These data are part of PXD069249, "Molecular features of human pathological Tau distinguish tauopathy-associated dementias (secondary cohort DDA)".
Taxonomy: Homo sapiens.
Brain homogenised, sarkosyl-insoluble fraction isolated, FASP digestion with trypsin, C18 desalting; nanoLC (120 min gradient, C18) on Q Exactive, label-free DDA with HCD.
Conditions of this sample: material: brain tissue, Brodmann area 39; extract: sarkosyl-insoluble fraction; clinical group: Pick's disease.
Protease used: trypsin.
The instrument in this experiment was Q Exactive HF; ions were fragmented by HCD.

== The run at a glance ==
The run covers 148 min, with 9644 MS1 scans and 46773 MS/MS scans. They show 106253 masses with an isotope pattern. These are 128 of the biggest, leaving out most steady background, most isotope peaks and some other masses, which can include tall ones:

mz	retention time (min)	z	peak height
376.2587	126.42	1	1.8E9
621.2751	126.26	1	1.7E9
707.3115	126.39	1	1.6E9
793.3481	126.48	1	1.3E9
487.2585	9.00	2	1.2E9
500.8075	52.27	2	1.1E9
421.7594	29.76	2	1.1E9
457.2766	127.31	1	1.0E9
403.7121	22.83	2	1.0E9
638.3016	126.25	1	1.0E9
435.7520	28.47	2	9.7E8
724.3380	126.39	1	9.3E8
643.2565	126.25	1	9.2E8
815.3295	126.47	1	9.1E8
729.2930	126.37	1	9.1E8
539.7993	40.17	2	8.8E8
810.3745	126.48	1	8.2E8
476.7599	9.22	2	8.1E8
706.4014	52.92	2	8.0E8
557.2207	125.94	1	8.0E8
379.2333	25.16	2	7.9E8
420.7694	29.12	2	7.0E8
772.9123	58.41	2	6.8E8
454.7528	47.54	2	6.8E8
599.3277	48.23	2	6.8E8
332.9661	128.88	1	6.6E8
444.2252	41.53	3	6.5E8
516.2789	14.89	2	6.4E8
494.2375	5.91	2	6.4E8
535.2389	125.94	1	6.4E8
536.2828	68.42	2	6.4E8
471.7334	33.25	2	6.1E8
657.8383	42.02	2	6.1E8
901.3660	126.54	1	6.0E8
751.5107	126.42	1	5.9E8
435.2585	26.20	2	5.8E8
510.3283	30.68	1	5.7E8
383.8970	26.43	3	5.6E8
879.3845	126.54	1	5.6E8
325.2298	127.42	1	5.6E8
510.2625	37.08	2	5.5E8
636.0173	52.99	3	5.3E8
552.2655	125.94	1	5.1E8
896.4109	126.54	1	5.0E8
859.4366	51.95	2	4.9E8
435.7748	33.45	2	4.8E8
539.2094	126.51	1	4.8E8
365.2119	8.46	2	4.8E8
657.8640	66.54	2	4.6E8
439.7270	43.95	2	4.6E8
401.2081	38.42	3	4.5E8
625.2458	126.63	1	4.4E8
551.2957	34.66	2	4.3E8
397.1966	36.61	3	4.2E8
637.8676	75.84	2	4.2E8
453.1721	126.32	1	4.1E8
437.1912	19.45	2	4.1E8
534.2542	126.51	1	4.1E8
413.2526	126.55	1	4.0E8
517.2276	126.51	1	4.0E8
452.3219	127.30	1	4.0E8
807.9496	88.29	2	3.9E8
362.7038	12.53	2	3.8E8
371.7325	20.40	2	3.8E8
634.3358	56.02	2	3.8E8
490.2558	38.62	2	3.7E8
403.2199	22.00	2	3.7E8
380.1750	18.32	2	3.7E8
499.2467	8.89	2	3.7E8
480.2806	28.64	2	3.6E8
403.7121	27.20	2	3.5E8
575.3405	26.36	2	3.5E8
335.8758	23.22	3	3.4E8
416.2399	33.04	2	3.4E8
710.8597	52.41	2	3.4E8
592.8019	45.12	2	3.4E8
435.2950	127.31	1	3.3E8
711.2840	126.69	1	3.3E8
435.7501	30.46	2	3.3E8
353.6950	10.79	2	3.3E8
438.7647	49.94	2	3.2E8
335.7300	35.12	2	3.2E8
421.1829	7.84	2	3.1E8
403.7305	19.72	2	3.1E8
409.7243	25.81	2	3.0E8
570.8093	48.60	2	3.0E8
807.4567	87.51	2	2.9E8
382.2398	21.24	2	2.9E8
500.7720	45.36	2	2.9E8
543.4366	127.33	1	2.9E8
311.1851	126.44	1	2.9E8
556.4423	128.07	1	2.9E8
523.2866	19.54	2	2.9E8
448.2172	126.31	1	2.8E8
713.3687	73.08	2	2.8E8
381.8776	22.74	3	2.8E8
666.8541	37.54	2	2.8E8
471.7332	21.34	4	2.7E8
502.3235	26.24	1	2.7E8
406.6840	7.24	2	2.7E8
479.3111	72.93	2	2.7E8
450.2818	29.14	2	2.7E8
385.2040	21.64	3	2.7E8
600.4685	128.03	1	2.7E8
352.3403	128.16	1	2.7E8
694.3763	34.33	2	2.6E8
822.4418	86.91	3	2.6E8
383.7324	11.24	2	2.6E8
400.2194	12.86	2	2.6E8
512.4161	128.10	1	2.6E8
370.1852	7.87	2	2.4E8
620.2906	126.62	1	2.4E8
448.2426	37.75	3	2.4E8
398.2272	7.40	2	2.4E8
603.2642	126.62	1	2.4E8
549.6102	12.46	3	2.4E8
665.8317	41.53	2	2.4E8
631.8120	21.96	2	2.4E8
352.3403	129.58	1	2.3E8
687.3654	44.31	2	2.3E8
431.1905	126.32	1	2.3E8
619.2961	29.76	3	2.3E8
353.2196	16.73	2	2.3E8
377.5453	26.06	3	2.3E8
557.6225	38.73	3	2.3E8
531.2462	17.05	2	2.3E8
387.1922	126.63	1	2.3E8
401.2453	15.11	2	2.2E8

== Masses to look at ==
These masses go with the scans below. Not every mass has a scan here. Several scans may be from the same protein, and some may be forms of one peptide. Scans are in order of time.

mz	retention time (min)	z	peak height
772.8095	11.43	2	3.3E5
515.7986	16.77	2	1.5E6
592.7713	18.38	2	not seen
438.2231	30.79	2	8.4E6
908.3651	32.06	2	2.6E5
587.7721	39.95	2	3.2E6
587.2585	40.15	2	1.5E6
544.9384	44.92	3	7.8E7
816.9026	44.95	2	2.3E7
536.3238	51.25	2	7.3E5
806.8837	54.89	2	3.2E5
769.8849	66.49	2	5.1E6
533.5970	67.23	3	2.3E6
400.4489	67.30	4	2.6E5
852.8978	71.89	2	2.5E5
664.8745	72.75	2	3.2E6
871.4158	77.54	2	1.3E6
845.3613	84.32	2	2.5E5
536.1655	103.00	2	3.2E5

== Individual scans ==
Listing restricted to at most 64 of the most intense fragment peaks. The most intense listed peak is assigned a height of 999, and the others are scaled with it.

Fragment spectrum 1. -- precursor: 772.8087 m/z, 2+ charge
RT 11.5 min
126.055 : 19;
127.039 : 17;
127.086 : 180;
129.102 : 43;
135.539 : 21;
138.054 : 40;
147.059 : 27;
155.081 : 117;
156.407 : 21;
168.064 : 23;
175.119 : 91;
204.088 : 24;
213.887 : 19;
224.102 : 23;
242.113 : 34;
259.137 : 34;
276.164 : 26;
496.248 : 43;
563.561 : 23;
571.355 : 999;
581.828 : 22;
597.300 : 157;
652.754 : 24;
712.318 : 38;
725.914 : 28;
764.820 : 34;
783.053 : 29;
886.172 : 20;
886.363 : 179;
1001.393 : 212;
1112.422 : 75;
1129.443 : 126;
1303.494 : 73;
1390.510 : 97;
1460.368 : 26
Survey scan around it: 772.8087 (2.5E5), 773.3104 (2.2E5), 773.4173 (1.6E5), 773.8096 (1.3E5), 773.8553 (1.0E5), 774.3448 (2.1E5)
Rank 1: GPSC[Propionamide]QDC[Propionamide]DTGYTR
ID confidence: near certain, 99%
Also possible: nothing close
Source protein: Basement membrane-specific heparan sulfate proteoglycan core protein (HSPG2, P98160)
Explained peaks:
1001.39,y8
127.09,a2
886.36,y7
597.30,y5
1129.44,y9
155.08,b2
1390.51,y11
175.12,y1
1112.42,y9-NH3
1303.49,y10
496.25,y4
712.32,y6
242.11,b3
259.14,y2-NH3
276.16,y2
224.10,b3-H2O

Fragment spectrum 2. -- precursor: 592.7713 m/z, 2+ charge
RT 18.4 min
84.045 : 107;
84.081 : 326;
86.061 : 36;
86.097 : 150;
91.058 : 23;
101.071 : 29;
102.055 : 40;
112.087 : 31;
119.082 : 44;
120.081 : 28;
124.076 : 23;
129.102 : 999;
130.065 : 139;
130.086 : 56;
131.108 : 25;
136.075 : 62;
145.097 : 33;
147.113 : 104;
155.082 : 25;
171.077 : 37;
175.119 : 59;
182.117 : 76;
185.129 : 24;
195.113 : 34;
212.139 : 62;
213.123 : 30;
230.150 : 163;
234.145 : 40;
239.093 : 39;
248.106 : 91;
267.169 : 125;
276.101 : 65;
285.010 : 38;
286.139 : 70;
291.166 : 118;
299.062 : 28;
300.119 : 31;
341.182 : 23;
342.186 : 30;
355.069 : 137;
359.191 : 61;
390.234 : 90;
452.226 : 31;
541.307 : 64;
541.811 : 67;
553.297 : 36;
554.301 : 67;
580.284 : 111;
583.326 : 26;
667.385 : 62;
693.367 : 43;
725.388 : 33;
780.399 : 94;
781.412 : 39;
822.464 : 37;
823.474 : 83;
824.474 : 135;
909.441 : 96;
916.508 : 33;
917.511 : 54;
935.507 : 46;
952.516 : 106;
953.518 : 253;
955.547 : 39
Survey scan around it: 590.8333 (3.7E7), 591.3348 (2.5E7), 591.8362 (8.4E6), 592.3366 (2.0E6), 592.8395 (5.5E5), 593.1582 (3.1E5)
Rank 1: TC[Propionamide]ESLGAGGYR
ID confidence: near certain, 99%
Also possible: nothing close
Source protein: Basement membrane-specific heparan sulfate proteoglycan core protein (HSPG2, P98160)
Explained peaks:
86.10,L/I immonium
580.28,y6
84.05,E-H2O immonium
909.44,y9
780.40,y8
248.11,a2
276.10,b2
136.08,Y immonium
175.12,y1
693.37,y7
102.06,E immonium
112.09,R-NH3 immonium
452.23,y4

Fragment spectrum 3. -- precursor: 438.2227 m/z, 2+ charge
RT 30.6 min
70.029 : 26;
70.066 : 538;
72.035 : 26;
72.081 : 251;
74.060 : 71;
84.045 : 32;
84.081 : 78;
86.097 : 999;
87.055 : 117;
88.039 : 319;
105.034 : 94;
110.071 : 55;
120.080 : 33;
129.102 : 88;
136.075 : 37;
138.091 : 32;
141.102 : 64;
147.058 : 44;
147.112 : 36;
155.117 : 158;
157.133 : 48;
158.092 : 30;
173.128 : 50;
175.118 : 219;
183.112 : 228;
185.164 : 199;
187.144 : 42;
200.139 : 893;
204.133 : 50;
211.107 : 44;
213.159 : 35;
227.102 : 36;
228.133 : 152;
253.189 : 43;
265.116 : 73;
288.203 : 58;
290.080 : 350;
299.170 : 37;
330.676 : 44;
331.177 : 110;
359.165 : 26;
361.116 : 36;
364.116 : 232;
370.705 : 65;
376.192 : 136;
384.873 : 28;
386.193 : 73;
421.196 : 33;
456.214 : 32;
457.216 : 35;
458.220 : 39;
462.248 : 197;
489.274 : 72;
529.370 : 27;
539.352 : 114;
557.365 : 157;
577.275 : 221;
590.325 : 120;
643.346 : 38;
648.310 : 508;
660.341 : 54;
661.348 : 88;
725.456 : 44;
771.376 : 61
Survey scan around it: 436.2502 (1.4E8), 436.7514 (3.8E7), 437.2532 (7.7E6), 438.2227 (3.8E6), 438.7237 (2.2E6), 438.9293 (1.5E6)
Rank 1: NLADC[Propionamide]LR
ID confidence: near certain, 99%
Also possible: nothing close
Source protein: Proteasome subunit beta type-2 (PSMB2, P49721)
Explained peaks:
86.10,L/I immonium
200.14,a2
648.31,y5
290.08,int. DC[Propionamide]
88.04,D immonium
577.28,y4
175.12,y1
462.25,y3
228.13,b2
87.06,a1
288.20,y2
211.11,b2-NH3
299.17,b3
361.12,int. ADC[Propionamide]
158.09,y1-NH3

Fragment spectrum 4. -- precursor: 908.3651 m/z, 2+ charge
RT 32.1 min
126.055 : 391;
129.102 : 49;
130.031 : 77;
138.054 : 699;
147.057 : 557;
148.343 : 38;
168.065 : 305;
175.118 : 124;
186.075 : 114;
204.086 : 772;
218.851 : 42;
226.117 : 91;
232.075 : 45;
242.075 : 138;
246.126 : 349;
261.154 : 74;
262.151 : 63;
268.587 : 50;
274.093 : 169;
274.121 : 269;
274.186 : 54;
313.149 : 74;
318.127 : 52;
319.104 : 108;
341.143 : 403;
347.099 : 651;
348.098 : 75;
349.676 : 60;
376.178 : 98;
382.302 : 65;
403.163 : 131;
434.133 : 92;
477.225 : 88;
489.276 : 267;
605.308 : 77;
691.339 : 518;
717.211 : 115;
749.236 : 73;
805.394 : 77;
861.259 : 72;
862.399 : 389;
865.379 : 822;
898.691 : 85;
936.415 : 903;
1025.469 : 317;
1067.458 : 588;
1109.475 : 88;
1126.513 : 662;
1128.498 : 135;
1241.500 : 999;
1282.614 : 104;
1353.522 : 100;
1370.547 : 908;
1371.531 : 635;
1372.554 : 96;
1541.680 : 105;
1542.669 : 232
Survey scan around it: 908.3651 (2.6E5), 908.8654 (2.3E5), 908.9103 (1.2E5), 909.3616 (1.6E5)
Rank 1: GDC[Propionamide]VEC[Propionamide]MAC[Propionamide]SDNTVR
ID confidence: very likely, 90%
Also possible: nothing close
Source protein: Mannose-6-phosphate isomerase (MPI, P34949)
Explained peaks:
1241.50,y10
1370.55,y11
936.42,y8
865.38,y7
347.10,b3
1067.46,y9
691.34,y6
246.13,int. C[Propionamide]V-CO
274.12,int. C[Propionamide]V
489.28,y4
403.16,int. C[Propionamide]VE
175.12,y1
319.10,a3
1353.52,y11-NH3
274.19,y2

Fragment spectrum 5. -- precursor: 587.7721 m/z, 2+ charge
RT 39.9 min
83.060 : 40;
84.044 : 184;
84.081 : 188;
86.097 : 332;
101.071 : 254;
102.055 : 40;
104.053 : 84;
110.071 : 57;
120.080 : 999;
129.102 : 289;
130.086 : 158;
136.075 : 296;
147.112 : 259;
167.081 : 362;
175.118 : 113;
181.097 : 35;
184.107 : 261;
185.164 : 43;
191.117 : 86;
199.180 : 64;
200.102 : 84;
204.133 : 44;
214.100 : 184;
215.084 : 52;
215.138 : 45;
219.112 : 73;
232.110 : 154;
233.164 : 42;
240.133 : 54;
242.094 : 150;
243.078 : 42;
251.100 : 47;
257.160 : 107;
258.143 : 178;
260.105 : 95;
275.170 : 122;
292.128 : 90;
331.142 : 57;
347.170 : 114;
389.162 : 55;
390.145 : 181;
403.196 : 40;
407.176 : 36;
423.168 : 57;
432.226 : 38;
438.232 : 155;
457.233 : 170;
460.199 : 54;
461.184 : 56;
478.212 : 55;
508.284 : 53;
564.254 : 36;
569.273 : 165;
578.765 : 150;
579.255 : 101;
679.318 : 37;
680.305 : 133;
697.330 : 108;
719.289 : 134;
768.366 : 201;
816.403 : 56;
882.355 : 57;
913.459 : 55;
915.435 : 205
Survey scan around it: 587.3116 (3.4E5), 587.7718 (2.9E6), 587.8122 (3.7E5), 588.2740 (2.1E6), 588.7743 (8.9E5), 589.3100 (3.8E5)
Rank 1: QMFAQMYQK
ID confidence: near certain, 99%
Also possible: nothing close
Source protein: Annexin A7 (ANXA7, P20073)
Explained peaks:
120.08,F immonium
136.08,Y immonium
129.10,y1-H2O
147.11,y1
101.07,a1
915.44,y7
768.37,y6
84.08,K-NH3 immonium
84.04,Q-NH3 immonium
390.15,b3-NH3
258.14,y2-NH3
569.27,y4
130.09,y1-NH3
438.23,y3
232.11,a2
578.77,precursor-H2O^2
242.09,b2-H2O
680.31,y5-NH3
275.17,y2
347.17,int. FAQ
697.33,y5
257.16,y2-H2O
579.26,precursor-NH3^2
260.11,b2
292.13,int. YQ
191.12,int. FA-CO
104.05,M immonium
200.10,int. AQ
219.11,int. FA
423.17,int. QMY
882.36,b7-H2O
331.14,int. AQM
461.18,b4-NH3
478.21,b4
389.16,b3-H2O
460.20,b4-H2O
243.08,b2-NH3
407.18,b3

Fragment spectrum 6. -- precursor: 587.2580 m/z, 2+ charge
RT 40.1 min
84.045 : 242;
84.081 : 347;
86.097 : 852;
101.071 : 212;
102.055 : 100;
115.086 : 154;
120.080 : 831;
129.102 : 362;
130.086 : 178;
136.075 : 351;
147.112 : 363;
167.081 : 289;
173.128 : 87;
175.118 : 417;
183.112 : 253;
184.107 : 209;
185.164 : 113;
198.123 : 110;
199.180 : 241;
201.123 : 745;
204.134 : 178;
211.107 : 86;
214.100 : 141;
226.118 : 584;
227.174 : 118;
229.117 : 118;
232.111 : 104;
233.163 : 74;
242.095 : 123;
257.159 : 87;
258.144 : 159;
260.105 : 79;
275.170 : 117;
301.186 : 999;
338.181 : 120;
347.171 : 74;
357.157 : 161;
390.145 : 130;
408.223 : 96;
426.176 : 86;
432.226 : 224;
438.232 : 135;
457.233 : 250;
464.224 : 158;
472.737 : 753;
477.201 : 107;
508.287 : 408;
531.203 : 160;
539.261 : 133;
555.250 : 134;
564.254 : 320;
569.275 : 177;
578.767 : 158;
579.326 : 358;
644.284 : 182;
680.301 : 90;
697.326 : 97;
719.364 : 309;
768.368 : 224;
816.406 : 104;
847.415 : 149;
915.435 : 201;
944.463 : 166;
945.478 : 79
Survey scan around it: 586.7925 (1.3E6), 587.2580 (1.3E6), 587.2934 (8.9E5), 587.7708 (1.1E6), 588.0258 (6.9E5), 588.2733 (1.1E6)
Relative to scan 5, the neutral mass is about 1.03 Da lighter. Recurring here: that scan's y1, y2, y3, y4, y5, y6 and y7.
Rank 1: [Gln->pyro-Glu]-QM[Oxidation]FAQMYQK
ID confidence: near certain, 99%
Also possible: nothing close
Source protein: Annexin A7 (ANXA7, P20073)
Explained peaks:
120.08,F immonium
147.11,y1
129.10,y1-H2O
136.08,Y immonium
84.08,K-NH3 immonium
84.05,a1
768.37,y6
101.07,Q immonium
915.44,y7
130.09,y1-NH3
569.28,y4
258.14,y2-NH3
438.23,y3
275.17,y2
697.33,y5
680.30,y5-NH3
257.16,y2-H2O
347.17,int. FAQ

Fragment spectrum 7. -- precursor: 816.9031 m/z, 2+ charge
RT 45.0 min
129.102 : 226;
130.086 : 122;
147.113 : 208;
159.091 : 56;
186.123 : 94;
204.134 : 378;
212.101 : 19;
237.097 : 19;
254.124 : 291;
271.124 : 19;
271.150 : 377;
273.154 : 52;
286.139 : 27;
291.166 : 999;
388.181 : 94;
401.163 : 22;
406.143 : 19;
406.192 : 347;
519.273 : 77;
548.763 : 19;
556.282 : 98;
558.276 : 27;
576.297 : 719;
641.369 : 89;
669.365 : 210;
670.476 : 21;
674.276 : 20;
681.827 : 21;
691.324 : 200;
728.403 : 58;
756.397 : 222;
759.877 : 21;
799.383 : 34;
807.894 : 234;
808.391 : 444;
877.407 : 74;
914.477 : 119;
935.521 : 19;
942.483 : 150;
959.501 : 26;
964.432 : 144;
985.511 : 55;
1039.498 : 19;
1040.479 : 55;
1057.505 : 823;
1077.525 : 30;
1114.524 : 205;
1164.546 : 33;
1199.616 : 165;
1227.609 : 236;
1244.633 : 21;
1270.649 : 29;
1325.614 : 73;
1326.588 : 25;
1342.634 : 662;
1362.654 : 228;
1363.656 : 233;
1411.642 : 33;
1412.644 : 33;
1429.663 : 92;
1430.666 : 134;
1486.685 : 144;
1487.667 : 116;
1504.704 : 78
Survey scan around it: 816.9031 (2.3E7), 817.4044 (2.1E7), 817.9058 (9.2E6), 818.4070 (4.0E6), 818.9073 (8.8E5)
Rank 1: NRPTSISWDGLDSGK
ID confidence: near certain, 99%
Also possible: nothing close
Source protein: Phosphatidylethanolamine-binding protein 1 (PEBP1, P30086)
Explained peaks:
291.17,y3
1057.51,b9
576.30,y6
1342.63,b12
808.39,precursor-NH3^2
204.13,y2
271.15,b2
406.19,y4
254.12,b2-NH3
1227.61,b11
807.89,precursor-H2O^2
1363.66,y13+i
1362.65,y13
129.10,y1-H2O
756.40,b7
669.37,b6
147.11,y1
1114.52,b10
691.32,y7
1199.62,a11
942.48,b8
1486.69,b14
964.43,y9
1430.67,b13+i
130.09,y1-NH3
914.48,a8
556.28,b5
186.12,y2-H2O
388.18,y4-H2O
1429.66,b13
641.37,a6
519.27,y5
877.41,y8
1325.61,b12-NH3
728.40,a7
159.09,W immonium
1040.48,b9-NH3
273.15,y3-H2O
1164.55,y11
1412.64,b13-NH3
1077.53,y10
286.14,int. PTS
401.16,int. DGLD
759.88,y14^2
681.83,y13^2
548.76,b10-H2O^2
1039.50,b9-H2O

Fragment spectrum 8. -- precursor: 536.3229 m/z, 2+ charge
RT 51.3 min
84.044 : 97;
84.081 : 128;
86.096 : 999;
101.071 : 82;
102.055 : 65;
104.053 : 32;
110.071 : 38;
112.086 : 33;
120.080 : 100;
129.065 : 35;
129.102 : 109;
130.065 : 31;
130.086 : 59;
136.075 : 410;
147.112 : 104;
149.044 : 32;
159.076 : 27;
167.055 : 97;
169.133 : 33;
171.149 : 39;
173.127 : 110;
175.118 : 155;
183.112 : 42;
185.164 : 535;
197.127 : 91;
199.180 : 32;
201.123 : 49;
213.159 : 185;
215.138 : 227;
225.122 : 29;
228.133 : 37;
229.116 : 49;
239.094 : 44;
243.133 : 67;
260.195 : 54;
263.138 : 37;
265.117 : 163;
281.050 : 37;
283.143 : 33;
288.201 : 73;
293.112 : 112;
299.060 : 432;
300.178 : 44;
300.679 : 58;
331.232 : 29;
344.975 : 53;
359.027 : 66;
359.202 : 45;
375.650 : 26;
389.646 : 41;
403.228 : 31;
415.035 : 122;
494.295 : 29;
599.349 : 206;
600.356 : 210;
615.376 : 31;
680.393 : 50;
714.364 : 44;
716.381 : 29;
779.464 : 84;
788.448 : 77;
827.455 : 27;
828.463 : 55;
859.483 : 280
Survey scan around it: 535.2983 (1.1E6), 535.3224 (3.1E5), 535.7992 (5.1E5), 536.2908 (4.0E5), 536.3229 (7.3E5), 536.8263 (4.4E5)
Rank 1: LVASAEQLLK
ID confidence: very likely, 90%
Also possible: nothing close
Source protein: Dipeptidyl peptidase 3 (DPP3, Q9NY33)
Explained peaks:
86.10,L/I immonium
185.16,a2
859.48,y8
213.16,b2
84.08,K-NH3 immonium
129.10,y1-H2O
147.11,y1
84.04,E-H2O immonium
101.07,Q immonium
788.45,y7
102.06,E immonium
130.09,y1-NH3
260.20,y2

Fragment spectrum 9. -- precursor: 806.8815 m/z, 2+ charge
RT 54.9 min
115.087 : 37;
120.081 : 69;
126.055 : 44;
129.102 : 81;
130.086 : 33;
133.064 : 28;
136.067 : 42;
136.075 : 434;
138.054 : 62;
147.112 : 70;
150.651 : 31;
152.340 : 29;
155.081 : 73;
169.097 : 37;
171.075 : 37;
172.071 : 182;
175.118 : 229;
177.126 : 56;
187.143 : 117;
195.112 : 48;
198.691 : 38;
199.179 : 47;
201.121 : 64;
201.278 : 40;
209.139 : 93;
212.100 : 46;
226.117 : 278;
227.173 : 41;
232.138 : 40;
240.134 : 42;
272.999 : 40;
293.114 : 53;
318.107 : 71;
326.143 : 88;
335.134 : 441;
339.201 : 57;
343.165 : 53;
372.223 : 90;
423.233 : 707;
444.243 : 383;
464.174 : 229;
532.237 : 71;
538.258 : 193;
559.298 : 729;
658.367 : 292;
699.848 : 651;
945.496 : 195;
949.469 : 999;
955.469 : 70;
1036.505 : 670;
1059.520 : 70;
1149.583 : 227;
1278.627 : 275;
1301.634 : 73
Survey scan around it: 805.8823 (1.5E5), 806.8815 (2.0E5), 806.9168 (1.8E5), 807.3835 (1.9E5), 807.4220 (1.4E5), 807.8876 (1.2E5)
Rank 1: NGYELSPTAAAN[Deamidated]FTR
ID confidence: near certain, 99%
Also possible: nothing close
Source protein: Proteasome subunit beta type-2 (PSMB2, P49721)
Explained peaks:
949.47,y9
423.23,y3
1036.51,y10
335.13,b3
136.08,Y immonium
1278.63,y12
464.17,b4
175.12,y1
1149.58,y11
538.26,y4
172.07,b2
318.11,b3-NH3
120.08,F immonium
201.12,int. LS
293.11,int. YE

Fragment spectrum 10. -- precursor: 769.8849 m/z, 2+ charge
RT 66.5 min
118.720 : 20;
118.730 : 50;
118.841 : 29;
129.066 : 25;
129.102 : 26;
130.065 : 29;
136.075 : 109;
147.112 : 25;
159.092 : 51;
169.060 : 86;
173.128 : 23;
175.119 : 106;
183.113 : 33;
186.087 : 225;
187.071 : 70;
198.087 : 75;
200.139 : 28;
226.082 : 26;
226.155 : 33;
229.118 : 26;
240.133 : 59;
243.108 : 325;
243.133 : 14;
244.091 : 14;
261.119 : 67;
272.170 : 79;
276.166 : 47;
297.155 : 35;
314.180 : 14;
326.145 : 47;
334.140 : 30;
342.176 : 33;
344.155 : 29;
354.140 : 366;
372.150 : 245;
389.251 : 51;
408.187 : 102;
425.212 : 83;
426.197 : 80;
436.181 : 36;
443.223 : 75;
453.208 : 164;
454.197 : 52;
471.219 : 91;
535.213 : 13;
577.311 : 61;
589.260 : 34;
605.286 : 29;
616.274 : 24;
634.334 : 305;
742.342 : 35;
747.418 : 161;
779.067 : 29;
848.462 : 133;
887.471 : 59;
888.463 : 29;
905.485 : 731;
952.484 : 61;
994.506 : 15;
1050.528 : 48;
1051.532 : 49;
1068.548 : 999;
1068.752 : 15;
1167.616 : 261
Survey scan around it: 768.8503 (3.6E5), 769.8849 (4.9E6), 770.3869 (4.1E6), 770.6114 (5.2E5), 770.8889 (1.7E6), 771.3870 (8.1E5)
Rank 1: EGGQVYGTLGGMLTR
ID confidence: near certain, 99%
Also possible: nothing close
Source protein: Proteasome subunit beta type-9 (PSMB9, P28065)
Explained peaks:
1068.55,y10
905.49,y9
354.14,b4-H2O
243.11,int. GGQ
634.33,y6
1167.62,y11
372.15,b4
186.09,int. GQ
453.21,b5-H2O
747.42,y7
848.46,y8
136.08,Y immonium
175.12,y1
471.22,b5
169.06,b2-H2O
443.22,a5
187.07,b2
577.31,y5
887.47,y9-H2O
389.25,y3
1051.53,y10-H2O+i
1050.53,y10-H2O
276.17,y2
342.18,int. GGQV
888.46,y9-NH3
344.16,a4
226.08,b3-H2O
616.27,b6-H2O
244.09,b3

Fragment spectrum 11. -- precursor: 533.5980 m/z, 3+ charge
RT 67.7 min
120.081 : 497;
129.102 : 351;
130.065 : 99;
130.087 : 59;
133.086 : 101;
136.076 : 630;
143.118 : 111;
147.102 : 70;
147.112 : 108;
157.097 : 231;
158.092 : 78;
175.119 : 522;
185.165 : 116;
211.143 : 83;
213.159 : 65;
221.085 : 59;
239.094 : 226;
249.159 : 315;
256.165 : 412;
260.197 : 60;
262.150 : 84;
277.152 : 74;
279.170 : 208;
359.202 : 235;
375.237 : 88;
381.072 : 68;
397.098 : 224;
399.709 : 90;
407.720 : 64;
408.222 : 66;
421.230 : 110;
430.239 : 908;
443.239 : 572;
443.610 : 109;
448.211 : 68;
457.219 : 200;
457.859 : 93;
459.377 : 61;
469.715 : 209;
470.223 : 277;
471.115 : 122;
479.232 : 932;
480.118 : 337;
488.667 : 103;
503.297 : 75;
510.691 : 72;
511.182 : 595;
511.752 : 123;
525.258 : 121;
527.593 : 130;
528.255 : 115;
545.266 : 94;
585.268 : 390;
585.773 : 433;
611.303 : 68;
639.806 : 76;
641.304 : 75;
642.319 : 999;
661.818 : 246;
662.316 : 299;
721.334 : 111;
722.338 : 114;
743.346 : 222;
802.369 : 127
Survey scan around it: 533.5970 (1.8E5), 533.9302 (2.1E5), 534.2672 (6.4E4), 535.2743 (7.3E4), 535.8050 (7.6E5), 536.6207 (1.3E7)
Rank 1: LYTLVLTDPDAPSR with a potassium ion in place of a proton (+37.956 Da); the site is not settled
ID confidence: very likely, 90%
Also possible: nothing close
Source protein: Phosphatidylethanolamine-binding protein 1 (PEBP1, P30086)
Explained peaks:
642.32,y6
430.24,y4
136.08,Y immonium
175.12,y1
249.16,a2
662.32,y12^2+i
661.82,y12^2
359.20,y3
743.35,y13^2
527.59,precursor-H2O^3
545.27,y5
262.15,y2
158.09,y1-NH3
277.15,b2

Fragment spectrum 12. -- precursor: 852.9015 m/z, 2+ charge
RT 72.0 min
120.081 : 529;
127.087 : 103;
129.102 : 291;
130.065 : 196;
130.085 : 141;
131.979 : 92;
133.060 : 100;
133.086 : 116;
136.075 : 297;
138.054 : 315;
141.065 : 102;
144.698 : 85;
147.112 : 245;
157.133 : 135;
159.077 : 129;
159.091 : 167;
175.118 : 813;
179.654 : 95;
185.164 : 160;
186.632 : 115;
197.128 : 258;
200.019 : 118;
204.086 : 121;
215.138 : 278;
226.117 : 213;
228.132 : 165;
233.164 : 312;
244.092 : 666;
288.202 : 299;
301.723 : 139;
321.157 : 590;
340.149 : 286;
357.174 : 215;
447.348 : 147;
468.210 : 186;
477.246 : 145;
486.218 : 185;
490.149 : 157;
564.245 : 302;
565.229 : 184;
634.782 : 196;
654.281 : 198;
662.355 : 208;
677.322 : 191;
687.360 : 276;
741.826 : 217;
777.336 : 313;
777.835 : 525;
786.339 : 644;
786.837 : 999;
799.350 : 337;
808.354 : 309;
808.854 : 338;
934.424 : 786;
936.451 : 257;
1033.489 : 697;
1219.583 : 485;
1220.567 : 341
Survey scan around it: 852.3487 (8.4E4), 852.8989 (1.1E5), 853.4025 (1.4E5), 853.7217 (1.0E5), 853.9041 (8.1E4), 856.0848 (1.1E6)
Rank 1: ELDQWVEQLNEC[Propionamide]K
ID confidence: near certain, 99%
Also possible: nothing close
Source protein: Serine/threonine-protein phosphatase 2A catalytic subunit beta isoform (PPP2CB, P62714)
Explained peaks:
934.42,y7
1033.49,y8
321.16,y2
1219.58,y9
564.25,y4
129.10,y1-H2O
340.15,b3-H2O
215.14,a2
147.11,y1
357.17,int. LDQ
654.28,b5-H2O
677.32,y5
468.21,b4-H2O
486.22,b4
159.09,W immonium
130.09,y1-NH3

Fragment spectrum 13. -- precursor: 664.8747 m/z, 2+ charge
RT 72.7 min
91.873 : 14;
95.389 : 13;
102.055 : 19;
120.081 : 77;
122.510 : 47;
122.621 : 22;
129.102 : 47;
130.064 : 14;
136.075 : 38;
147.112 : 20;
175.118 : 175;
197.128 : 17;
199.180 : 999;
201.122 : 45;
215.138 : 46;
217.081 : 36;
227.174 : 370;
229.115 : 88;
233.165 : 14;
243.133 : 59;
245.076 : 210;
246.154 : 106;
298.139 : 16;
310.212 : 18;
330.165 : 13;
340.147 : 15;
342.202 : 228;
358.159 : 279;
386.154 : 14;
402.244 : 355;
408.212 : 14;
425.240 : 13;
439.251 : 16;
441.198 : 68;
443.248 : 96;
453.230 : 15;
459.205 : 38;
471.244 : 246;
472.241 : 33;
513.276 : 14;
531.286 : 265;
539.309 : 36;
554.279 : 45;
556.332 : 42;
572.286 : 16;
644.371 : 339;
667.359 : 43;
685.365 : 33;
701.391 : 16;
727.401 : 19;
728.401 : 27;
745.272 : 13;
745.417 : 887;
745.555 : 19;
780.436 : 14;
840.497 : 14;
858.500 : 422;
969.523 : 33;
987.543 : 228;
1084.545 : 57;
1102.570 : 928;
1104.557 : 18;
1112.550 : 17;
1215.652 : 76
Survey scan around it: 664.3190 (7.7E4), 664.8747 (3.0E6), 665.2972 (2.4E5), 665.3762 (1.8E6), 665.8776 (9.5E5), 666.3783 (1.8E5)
Rank 1: LLDELTLEGVAR
ID confidence: near certain, 99%
Also possible: nothing close
Source protein: NAD-dependent protein deacetylase sirtuin-2 (SIRT2, Q8IXJ6)
Explained peaks:
199.18,a2
1102.57,y10
745.42,y7
858.50,y8
227.17,b2
402.24,y4
644.37,y6
358.16,int. LDE
531.29,y5
471.24,b4
987.54,y9
342.20,b3
245.08,int. DE
175.12,y1
246.15,y2
443.25,a4
1215.65,y11
243.13,int. EL
215.14,int. LT
667.36,b6-H2O
459.21,int. DELT
217.08,int. DE-CO
969.52,y9-H2O
102.06,E immonium
727.40,y7-H2O
197.13,int. LT-H2O
340.15,int. LDE-H2O
453.23,b4-H2O
513.28,y5-H2O
840.50,y8-H2O

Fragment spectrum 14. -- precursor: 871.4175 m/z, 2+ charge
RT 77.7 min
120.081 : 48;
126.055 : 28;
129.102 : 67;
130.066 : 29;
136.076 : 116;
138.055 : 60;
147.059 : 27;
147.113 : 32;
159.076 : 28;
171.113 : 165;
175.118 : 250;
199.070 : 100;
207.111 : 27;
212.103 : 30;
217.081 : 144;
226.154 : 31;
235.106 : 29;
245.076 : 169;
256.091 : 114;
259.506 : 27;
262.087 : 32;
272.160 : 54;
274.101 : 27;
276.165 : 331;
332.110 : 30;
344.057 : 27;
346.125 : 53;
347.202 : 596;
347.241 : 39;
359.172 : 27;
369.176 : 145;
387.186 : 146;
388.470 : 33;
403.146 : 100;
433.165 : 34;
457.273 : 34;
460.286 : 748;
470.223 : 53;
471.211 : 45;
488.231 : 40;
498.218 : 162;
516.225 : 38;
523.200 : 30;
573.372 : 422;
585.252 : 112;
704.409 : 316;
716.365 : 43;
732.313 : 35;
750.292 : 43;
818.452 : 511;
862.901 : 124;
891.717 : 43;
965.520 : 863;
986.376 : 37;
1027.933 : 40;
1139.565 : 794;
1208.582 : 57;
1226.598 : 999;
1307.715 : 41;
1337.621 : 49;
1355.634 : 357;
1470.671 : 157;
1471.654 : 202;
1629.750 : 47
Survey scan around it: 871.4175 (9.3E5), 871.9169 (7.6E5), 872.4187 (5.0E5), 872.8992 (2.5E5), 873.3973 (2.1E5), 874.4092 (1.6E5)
Rank 1: LGTDESC[Propionamide]FNMILATR
ID confidence: near certain, 99%
Also possible: nothing close
Source protein: Annexin A7 (ANXA7, P20073)
Explained peaks:
1226.60,y10
965.52,y8
1139.57,y9
460.29,y4
347.20,y3
818.45,y7
573.37,y5
1355.63,y11
276.17,y2
704.41,y6
175.12,y1
245.08,int. DE
171.11,b2
498.22,b5-H2O
1470.67,y12
387.19,b4
369.18,b4-H2O
217.08,int. TD
862.90,precursor-NH3^2
256.09,int. GTD-H2O
585.25,b6-H2O
199.07,int. TD-H2O
403.15,int. GTDE
1208.58,y10-H2O
272.16,b3
346.13,int. TDE
1337.62,y11-H2O
120.08,F immonium
488.23,a5
516.23,b5
262.09,int. SC[Propionamide]
332.11,int. DES
159.08,int. GT
274.10,int. GTD
359.17,int. NMI

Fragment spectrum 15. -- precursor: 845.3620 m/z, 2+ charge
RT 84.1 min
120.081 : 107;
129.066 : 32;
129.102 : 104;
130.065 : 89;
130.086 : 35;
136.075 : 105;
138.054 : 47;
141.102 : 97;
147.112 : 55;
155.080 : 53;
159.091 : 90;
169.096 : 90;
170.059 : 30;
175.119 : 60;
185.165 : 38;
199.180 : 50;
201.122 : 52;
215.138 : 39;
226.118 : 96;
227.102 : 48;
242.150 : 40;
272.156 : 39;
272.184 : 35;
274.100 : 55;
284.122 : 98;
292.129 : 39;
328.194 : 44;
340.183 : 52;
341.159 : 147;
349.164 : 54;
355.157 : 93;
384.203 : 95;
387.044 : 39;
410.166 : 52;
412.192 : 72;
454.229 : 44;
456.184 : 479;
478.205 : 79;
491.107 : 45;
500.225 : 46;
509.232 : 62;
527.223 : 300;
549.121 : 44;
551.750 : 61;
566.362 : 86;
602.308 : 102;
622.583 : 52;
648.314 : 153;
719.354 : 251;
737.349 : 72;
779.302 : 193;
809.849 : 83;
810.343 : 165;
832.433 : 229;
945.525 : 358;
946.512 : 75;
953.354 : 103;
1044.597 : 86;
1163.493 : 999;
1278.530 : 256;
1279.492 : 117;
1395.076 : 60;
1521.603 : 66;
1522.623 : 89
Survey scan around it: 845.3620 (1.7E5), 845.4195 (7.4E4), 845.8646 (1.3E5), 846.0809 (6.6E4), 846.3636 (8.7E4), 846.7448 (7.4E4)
Rank 1: APGWDPLC[Propionamide]WDEC[Propionamide]R
ID confidence: near certain, 99%
Also possible: nothing close
Source protein: IgGFc-binding protein (FCGBP, Q9Y6R7)
Explained peaks:
1163.49,y8
456.18,int. PGWD
527.22,b5
1278.53,y9
719.35,b7-H2O
779.30,y5
341.16,int. PGW
953.35,y6
141.10,a2
226.12,b3
384.20,a4
159.09,W immonium
169.10,b2
809.85,y12^2
478.21,y3
412.19,b4
737.35,b7
1521.60,y11
175.12,y1
349.16,y2
155.08,int. PG

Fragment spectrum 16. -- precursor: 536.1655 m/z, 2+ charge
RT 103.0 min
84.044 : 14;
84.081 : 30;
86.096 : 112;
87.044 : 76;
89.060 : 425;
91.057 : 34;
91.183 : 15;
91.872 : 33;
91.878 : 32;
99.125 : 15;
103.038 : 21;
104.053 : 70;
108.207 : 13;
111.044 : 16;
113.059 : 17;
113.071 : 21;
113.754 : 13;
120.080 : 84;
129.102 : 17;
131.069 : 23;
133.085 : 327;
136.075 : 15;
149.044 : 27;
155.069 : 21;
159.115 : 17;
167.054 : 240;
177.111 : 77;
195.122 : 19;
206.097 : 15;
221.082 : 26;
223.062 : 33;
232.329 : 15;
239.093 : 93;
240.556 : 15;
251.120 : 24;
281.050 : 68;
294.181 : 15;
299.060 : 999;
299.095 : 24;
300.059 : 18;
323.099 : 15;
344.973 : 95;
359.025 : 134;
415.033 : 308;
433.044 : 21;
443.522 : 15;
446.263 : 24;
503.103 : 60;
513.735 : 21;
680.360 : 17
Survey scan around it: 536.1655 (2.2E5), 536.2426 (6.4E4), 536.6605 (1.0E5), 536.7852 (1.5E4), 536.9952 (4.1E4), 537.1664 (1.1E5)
Rank 1: no peptide assigned

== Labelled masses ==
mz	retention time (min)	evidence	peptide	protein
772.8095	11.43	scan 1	GPSC[Propionamide]QDC[Propionamide]DTGYTR	HSPG2
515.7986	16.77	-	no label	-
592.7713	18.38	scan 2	TC[Propionamide]ESLGAGGYR	HSPG2
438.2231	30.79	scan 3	NLADC[Propionamide]LR	PSMB2
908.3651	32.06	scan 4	GDC[Propionamide]VEC[Propionamide]MAC[Propionamide]SDNTVR	MPI
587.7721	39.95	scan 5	QMFAQMYQK	ANXA7
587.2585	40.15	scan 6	[Gln->pyro-Glu]-QM[Oxidation]FAQMYQK	ANXA7
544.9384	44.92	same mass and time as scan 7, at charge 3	NRPTSISWDGLDSGK	PEBP1
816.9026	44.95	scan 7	NRPTSISWDGLDSGK	PEBP1
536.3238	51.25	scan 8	LVASAEQLLK	DPP3
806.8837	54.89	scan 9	NGYELSPTAAAN[Deamidated]FTR	PSMB2
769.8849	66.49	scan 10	EGGQVYGTLGGMLTR	PSMB9
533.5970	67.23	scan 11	LYTLVLTDPDAPSR plus a potassium ion in place of a proton (+37.956 Da), site not determined	PEBP1
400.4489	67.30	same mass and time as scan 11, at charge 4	LYTLVLTDPDAPSR + a potassium ion in place of a proton (+37.956 Da) (site open)	PEBP1
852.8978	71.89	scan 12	ELDQWVEQLNEC[Propionamide]K	PPP2CB
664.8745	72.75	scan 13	LLDELTLEGVAR	SIRT2
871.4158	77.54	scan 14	LGTDESC[Propionamide]FNMILATR	ANXA7
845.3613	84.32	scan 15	APGWDPLC[Propionamide]WDEC[Propionamide]R	FCGBP
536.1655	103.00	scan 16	no label	-

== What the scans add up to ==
- Scans 1 and 2: 2 peptides of Basement membrane-specific heparan sulfate proteoglycan core protein (HSPG2, P98160). These scans cover residues 1134-1146 and 1627-1637 of its 4391 residues.
- Scans 3 and 9: 2 peptides of Proteasome subunit beta type-2 (PSMB2, P49721). These scans cover residues 71-85 and 87-93 of its 201 residues.
- Scans 5, 6 and 14: 2 peptides of Annexin A7 (ANXA7, P20073). These scans cover residues 357-371 and 456-464 of its 488 residues.
- Scans 7 and 11: 2 peptides of Phosphatidylethanolamine-binding protein 1 (PEBP1, P30086). These scans cover residues 48-76 of its 187 residues.